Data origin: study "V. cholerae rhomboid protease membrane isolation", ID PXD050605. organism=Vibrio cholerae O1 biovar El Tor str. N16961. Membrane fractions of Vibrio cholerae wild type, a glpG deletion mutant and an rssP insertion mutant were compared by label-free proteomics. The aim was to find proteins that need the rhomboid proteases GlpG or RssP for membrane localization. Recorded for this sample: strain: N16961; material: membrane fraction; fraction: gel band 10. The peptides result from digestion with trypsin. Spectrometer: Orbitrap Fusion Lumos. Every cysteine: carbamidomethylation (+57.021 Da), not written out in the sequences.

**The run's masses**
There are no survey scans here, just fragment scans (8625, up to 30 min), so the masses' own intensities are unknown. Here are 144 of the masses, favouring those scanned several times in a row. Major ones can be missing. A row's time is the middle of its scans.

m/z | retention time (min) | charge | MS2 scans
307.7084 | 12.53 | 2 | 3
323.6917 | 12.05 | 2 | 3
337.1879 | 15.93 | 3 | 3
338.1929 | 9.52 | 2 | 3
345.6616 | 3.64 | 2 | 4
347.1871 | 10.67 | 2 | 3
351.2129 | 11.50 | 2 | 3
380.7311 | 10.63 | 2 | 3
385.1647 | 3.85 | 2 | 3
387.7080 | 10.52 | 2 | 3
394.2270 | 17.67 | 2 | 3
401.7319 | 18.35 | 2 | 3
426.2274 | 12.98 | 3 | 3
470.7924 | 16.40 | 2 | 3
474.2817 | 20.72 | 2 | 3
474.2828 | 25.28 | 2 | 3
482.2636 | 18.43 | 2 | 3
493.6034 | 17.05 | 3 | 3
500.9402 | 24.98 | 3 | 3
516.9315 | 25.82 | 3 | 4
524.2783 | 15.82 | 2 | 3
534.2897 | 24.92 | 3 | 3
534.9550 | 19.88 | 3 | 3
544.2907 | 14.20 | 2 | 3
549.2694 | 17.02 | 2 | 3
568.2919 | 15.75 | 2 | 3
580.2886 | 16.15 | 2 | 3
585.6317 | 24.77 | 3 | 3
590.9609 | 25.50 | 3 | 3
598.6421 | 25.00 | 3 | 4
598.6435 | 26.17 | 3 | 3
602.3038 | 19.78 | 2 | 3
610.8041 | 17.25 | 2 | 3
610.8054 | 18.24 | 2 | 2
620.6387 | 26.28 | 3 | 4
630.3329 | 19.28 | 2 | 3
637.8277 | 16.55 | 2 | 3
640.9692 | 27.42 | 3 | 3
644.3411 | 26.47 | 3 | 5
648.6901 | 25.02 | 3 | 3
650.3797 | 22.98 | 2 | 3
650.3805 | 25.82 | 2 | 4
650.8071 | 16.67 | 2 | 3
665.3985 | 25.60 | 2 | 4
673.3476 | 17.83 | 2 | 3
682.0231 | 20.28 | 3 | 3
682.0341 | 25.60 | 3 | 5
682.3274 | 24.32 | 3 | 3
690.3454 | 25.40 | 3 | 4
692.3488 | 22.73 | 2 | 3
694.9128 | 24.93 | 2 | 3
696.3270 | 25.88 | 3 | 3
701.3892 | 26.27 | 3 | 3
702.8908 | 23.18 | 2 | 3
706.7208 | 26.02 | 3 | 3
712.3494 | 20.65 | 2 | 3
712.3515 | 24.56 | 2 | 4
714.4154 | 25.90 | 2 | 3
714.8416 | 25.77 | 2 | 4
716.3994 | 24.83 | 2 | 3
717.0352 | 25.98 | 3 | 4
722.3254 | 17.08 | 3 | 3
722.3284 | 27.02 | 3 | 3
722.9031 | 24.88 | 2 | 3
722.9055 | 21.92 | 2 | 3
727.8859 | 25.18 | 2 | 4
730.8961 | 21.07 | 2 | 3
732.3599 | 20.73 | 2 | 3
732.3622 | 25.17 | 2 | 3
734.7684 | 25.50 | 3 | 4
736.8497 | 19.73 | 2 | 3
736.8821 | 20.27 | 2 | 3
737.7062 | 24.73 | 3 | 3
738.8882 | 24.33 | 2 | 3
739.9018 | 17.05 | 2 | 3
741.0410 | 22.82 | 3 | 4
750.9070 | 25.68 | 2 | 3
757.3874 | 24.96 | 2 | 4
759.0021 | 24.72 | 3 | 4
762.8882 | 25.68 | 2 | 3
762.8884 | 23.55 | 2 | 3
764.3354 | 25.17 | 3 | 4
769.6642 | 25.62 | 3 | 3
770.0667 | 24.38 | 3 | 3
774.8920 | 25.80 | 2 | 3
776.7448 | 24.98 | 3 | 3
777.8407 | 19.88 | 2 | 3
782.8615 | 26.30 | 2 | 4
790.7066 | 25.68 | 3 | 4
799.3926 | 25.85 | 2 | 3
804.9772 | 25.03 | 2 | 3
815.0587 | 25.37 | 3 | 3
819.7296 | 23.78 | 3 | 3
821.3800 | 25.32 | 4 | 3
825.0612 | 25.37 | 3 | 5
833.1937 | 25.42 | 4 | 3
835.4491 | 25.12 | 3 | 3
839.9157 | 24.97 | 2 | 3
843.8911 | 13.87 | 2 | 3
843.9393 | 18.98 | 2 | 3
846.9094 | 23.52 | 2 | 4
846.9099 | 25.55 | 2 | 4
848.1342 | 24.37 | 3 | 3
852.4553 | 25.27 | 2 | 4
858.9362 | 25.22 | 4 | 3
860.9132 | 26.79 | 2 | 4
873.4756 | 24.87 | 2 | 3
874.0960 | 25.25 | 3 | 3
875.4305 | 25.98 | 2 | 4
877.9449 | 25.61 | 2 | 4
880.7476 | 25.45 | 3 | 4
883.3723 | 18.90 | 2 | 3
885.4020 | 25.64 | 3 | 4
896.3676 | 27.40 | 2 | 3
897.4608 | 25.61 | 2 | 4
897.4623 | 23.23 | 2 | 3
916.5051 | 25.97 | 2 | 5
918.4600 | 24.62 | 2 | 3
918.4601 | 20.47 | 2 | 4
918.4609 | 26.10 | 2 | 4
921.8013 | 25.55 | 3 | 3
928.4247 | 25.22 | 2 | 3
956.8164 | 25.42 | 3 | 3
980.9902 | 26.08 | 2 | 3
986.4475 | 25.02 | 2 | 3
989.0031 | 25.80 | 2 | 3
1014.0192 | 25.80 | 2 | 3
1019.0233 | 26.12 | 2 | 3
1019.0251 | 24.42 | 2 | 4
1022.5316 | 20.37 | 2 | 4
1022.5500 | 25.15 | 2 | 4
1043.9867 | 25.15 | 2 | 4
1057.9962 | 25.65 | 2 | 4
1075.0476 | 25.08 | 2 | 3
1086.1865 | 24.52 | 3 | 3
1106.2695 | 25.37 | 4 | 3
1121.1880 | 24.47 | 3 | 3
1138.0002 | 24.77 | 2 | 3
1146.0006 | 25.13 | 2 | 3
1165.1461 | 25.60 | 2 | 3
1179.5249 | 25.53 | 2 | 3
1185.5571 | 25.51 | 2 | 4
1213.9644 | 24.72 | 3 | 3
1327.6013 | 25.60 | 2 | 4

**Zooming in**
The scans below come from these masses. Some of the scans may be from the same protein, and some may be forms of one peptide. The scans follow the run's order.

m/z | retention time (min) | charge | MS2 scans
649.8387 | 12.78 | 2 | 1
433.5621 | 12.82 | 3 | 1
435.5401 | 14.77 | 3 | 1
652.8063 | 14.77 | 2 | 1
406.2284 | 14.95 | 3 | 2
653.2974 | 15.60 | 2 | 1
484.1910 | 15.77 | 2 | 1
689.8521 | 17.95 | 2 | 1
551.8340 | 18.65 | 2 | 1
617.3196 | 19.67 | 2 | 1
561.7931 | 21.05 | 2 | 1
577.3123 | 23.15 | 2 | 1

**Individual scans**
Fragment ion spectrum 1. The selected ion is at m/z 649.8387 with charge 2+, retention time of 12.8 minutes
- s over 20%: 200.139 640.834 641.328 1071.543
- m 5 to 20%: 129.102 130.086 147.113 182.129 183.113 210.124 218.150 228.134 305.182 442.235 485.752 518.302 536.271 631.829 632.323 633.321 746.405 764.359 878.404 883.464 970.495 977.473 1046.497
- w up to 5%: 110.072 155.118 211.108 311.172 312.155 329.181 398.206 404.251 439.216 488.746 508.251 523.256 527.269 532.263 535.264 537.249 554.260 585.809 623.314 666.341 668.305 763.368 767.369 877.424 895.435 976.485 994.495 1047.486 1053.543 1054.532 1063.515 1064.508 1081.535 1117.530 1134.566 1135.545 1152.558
Match: QVTSHLDNVSAK, probability 99%
Fragment annotation:
641.328  prec-NH3++
640.834  prec-H2O++
1071.543  y10
200.139  a2
746.405  y7
305.182  y3
536.271  y10++
883.464  y8
147.113  y1
970.495  y9
633.321  y6
218.150  y2
442.235  y8++
129.102  y1-H2O
228.134  b2
977.473  b9-NH3
878.404  b8-NH3
210.124  b2-H2O
764.359  b7-NH3
485.752  y9++
130.086  y1-NH3
585.809  y11++
1064.508  b10-NH3
1135.545  b11-NH3
110.072  imm. H
311.172  b3-H2O
976.485  b9-H2O
312.155  b3-NH3
329.181  b3
763.368  b7-H2O
994.495  b9
1063.515  b10-H2O
532.263  b10-H2O++
211.108  b2-NH3
488.746  b9-H2O++
404.251  y4
439.216  b8-H2O++
535.264  b5-H2O
1081.535  b10
895.435  b8
1053.543  y10-H2O
877.424  b8-H2O
1152.558  b11
527.269  y10-H2O++
398.206  b4-H2O

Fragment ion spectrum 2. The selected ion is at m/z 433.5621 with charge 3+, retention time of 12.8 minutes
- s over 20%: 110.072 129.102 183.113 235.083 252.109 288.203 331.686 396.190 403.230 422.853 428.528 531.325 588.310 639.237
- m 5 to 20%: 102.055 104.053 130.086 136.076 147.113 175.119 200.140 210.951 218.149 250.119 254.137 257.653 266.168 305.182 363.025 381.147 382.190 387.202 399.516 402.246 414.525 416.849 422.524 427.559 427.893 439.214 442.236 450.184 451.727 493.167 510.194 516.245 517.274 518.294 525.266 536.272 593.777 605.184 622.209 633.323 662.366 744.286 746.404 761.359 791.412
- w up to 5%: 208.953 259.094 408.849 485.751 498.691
Same neutral mass as scan 1, at another charge and at about the same time. Shared peaks include that scan's y1, y2, y3, y6, y7, y8++, y9++ and y10++.
Match: QVTSHLDNVSAK, probability 99%
Fragment annotation:
129.102  y1-H2O
110.072  imm. H
442.236  y8++
746.404  y7
147.113  y1
305.182  y3
536.272  y10++
633.323  y6
439.214  b8-H2O++
130.086  y1-NH3
518.294  y5
200.140  a2
218.149  y2
427.893  prec-H2O+++ isotope
427.559  prec-H2O+++
382.190  b7-H2O++
485.751  y9++
Apparently also in the isolation window: NHEEEMKDLR/3 at m/z 434.20, with y1 175.119, b2 252.109, y2 288.203, y3 403.230, b4 510.194, y4 531.325, b5 639.237, y5 662.366, y6 791.412

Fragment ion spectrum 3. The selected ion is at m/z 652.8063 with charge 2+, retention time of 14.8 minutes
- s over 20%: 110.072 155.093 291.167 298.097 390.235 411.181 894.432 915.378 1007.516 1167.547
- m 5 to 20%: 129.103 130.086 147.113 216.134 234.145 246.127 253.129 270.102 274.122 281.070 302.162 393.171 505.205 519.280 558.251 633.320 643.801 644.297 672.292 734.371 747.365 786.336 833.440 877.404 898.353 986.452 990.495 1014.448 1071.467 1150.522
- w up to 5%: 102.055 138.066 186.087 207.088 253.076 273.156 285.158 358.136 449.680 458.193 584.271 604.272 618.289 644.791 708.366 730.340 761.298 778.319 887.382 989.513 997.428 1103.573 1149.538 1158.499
Match: HCIFNNEVGSK, probability 99%
Fragment annotation:
110.072  imm. H
298.097  b2
1007.516  y9
1167.547  y10
894.432  y8
291.167  y3
915.378  b7
390.235  y4
411.181  b3
393.171  b3-H2O
747.365  y7
147.113  y1
129.103  y1-H2O
234.145  y2
246.127  CI-CO internal
786.336  b6
1014.448  b8
644.297  prec-NH3++
643.801  prec-H2O++
672.292  b5
633.320  y6
558.251  b4
270.102  a2
1150.522  y10-NH3
130.086  y1-NH3
519.280  y5
1071.467  b9
274.122  CI internal
898.353  b7-NH3
990.495  y9-NH3
877.404  y8-NH3
505.205  FNNE internal
986.452  a8
216.134  y2-H2O
458.193  b7++
887.382  a7
273.156  y3-H2O
358.136  NNE internal
989.513  y9-H2O
1149.538  y10-H2O
102.055  imm. E
730.340  y7-NH3
997.428  b8-NH3
584.271  y10++
1158.499  b10
449.680  b7-NH3++

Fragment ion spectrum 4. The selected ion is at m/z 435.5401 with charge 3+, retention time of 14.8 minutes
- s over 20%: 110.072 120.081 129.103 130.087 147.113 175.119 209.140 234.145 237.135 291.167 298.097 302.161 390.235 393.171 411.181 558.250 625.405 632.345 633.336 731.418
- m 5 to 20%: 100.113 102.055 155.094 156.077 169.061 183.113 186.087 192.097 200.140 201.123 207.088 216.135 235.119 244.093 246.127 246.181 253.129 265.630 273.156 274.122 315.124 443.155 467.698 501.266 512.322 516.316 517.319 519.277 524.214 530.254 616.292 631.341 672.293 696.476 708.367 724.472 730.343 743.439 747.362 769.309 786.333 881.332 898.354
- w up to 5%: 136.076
The same neutral mass as scan 3, at another charge and at about the same time. The peaks in common include that scan's b5, b6, y1, y2, y3, y4, y5 and y7.
Match: HCIFNNEVGSK, probability 99%
Fragment annotation:
120.081  imm. F
291.167  y3
411.181  b3
110.072  imm. H
298.097  b2
129.103  y1-H2O
390.235  y4
393.171  b3-H2O
147.113  y1
130.087  y1-NH3
558.250  b4
234.145  y2
672.293  b5
102.055  imm. E
519.277  y5
786.333  b6
501.266  y5-H2O
730.343  y7-NH3
246.127  CI-CO internal
769.309  b6-NH3
274.122  CI internal
273.156  y3-H2O
216.135  y2-H2O
616.292  y6-NH3
747.362  y7
530.254  a4
244.093  NE internal
898.354  b7-NH3

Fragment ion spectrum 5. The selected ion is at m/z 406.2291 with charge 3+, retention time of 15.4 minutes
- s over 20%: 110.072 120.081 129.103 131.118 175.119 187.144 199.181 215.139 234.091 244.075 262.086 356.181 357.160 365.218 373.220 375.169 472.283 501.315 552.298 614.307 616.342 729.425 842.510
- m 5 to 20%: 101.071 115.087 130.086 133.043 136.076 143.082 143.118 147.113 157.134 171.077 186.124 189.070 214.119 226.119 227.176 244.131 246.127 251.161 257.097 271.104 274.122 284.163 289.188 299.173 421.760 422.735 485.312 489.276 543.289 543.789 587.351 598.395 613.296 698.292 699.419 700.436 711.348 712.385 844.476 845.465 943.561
Match: ICTLLDKPTR, probability 99%
Fragment annotation:
501.315  y4
616.342  y5
729.425  y6
373.220  y3
187.144  TL-CO internal
842.510  y7
552.298  y9++
262.086  CT internal
175.119  y1
357.160  b3-H2O
375.169  b3
199.181  LL-CO internal
234.091  CT-CO internal
244.075  CT-H2O internal
215.139  TL internal
472.283  y8++
365.218  y6++
421.760  y7++
133.043  imm. C(cam)
543.789  y9-NH3++
543.289  y9-H2O++
422.735  b7++
274.122  b2
943.561  y8
246.127  a2
251.161  y4++
244.131  DK internal
227.176  LL internal

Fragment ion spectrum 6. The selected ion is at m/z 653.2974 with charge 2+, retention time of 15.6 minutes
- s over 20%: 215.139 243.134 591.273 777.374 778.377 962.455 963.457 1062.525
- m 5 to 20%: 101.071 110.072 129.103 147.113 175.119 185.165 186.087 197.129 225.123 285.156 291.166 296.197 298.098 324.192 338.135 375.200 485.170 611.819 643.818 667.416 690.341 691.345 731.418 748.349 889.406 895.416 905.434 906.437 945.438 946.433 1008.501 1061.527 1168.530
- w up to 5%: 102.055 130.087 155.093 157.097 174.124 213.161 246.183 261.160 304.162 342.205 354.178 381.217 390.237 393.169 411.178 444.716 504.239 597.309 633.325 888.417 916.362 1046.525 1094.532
Against scan 4, this peptide measures about 0.98 Da heavier. The peaks in common include scan 4's b2, b3, y1, y3 and y4. Shifted by that mass: that scan's y7 to 748.349.
Match: HCIFN[Deamidated]NEVGSK, probability 80%; alternatively HCIFNN[Deamidated]EVGSK, probability 10%
Too few site-determining ions to place the modification firmly.
Fragment annotation, assuming the first:
110.072  imm. H
298.098  b2
895.416  y8
1008.501  y9
129.103  y1-H2O
147.113  y1
1168.530  y10
291.166  y3
748.349  y7
390.237  y4
916.362  b7
102.055  imm. E
411.178  b3
393.169  b3-H2O
130.087  y1-NH3
633.325  y6

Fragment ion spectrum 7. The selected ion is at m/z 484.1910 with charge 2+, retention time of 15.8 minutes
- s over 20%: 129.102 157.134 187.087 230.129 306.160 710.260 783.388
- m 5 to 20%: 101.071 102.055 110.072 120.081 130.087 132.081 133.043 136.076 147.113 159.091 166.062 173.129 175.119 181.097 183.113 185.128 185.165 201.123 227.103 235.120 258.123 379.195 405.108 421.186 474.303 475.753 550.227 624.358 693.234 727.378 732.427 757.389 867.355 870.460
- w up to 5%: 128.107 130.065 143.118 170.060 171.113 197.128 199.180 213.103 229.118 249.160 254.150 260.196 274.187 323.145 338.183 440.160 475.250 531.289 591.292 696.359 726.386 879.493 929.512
Match: AWCEDMR, probability 99%
Fragment annotation:
710.260  y5
306.160  y2
230.129  a2
258.123  b2
175.119  y1
550.227  y4
159.091  imm. W
693.234  y5-NH3
102.055  imm. E
133.043  imm. C(cam)
421.186  y3
405.108  CED internal
440.160  y6-NH3++

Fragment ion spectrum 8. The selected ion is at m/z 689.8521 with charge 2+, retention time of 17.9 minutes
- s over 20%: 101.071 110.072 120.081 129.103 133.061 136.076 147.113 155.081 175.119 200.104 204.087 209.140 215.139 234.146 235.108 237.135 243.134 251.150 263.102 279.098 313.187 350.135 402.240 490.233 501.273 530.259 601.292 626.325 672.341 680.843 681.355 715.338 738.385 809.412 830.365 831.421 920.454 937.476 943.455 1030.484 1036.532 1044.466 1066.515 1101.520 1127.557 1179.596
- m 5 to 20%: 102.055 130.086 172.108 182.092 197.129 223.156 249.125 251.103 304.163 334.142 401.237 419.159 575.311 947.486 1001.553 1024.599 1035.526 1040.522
Match: QALEQAYNNISK, probability 99%
Fragment annotation:
129.103  y1-H2O
809.412  y7
680.843  prec-H2O++
147.113  y1
136.076  imm. Y
738.385  y6
1066.515  y9
200.104  b2
1179.596  y10
937.476  y8
313.187  b3
234.146  y2
101.071  a1
920.454  y8-NH3
1127.557  b10-H2O
130.086  y1-NH3
575.311  y5
102.055  imm. E
172.108  a2
182.092  b2-H2O

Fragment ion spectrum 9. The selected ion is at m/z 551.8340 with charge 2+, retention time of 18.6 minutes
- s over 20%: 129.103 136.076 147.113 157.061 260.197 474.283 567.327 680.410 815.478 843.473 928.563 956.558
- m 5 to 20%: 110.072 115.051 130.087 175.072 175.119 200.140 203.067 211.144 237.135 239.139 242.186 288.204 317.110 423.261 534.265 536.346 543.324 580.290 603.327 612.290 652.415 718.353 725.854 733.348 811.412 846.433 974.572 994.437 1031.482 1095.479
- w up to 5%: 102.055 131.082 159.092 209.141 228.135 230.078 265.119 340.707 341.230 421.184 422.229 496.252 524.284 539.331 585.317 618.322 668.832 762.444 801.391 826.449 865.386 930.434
Match: unknown
Seems to contain ions of: SDNLKTEM[Oxidation]DEWIR/3 at m/z 551.59, with y1 175.119, b2 203.067, y2 288.204, b3 317.110, y3 474.283, y4 603.327, y5 718.353, y6 865.386, y8 1095.479

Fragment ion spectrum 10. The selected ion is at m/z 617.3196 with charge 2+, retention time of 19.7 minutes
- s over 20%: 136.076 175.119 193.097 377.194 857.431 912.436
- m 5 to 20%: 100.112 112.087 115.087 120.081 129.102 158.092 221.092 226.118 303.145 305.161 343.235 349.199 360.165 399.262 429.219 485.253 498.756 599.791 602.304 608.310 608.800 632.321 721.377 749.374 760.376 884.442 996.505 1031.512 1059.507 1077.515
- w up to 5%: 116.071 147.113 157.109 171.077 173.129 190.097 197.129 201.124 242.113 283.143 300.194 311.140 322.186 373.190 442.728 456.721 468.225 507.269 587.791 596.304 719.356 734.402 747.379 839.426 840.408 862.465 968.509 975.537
Match: unassigned
Seems to contain ions of: GYRPQFYFR/2 at m/z 617.31, with y1 175.119, b2 221.092, y2 322.186, b3 377.194, y3 485.253, b5 602.304, y4 632.321, b6 749.374, y5 760.376, y6 857.431, b7 912.436, b8 1059.507

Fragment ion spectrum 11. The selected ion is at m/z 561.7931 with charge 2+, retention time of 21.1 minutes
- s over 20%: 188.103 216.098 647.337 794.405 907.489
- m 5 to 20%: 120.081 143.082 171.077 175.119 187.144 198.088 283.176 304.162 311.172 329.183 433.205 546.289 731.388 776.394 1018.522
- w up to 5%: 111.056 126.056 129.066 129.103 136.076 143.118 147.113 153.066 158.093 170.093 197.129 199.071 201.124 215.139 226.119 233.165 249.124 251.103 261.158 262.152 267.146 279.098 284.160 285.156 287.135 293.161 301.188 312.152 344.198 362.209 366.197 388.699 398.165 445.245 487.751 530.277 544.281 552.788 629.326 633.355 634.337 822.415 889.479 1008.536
Match: NTLFTLEER, probability 99%
Fragment annotation:
794.405  y6
907.489  y7
647.337  y5
216.098  b2
188.103  a2
311.172  b3-H2O
304.162  y2
546.289  y4
198.088  b2-H2O
329.183  b3
175.119  y1
433.205  y3
187.144  TL-CO internal
776.394  y6-H2O
120.081  imm. F
215.139  TL internal
233.165  LF-CO internal
312.152  b3-NH3
552.788  prec-H2O++
301.188  a3
889.479  y7-H2O
1008.536  y8
197.129  TL-H2O internal
261.158  LF internal
344.198  TLF-H2O internal
445.245  y7-H2O++
199.071  b2-NH3
362.209  TLF internal
287.135  y2-NH3
629.326  y5-H2O
249.124  FT internal
388.699  y6-H2O++
158.093  y1-NH3

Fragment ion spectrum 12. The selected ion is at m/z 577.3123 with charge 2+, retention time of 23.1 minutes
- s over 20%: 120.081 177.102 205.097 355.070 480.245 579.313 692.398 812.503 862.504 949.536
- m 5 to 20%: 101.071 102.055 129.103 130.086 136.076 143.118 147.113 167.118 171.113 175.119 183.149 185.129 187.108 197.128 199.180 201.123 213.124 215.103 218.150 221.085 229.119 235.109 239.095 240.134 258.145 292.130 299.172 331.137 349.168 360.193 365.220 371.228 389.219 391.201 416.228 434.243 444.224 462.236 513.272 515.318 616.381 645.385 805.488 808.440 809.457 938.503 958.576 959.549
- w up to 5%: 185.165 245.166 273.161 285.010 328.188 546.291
Match: GFSGLLVDFAK, probability 90%
Fragment annotation:
177.102  a2
949.536  y9
692.398  y6
120.081  imm. F
579.313  y5
862.504  y8
205.097  b2
480.245  y4
365.220  y3
147.113  y1
187.108  VD-CO internal
129.103  y1-H2O
805.488  y7
258.145  SGL internal
218.150  y2
143.118  GL-CO internal
171.113  GL internal
292.130  b3
331.137  b4-H2O
201.123  y2-NH3
371.228  SGLL internal
434.243  a5
240.134  SGL-H2O internal
444.224  b5-H2O
215.103  VD internal
235.109  FS internal
130.086  y1-NH3
462.236  b5
328.188  LVD internal

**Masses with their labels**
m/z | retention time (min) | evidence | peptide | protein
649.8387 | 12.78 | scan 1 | QVTSHLDNVSAK | coaD
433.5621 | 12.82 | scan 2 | QVTSHLDNVSAK | coaD
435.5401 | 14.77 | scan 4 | HCIFNNEVGSK | Lipoprotein (Q9KN40)
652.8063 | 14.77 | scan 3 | HCIFNNEVGSK | Lipoprotein (Q9KN40)
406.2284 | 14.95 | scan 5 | ICTLLDKPTR | Hypoxanthine phosphoribosyltransferase (Q9KUD7)
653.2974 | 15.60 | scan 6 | HCIFN[Deamidated]NEVGSK (site uncertain) | Lipoprotein (Q9KN40)
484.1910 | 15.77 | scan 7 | AWCEDMR | Lipoprotein (Q9KN40)
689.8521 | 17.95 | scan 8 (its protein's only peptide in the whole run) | QALEQAYNNISK | hisD (rests on one peptide)
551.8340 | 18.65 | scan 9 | unassigned | -
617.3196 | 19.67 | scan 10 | unassigned | -
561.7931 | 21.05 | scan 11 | NTLFTLEER | coaD
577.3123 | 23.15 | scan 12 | GFSGLLVDFAK | coaD

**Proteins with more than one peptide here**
- Scans 1, 2, 11 and 12: 3 peptides of Phosphopantetheine adenylyltransferase (coaD, Q9KVC4). These scans cover residues 47-55 and 61-83 of its 164 residues.
- Scans 3, 4, 6 and 7: 2 peptides of Lipoprotein (VC_A0125, Q9KN40). These scans cover residues 24-30 and 48-58 of its 86 residues.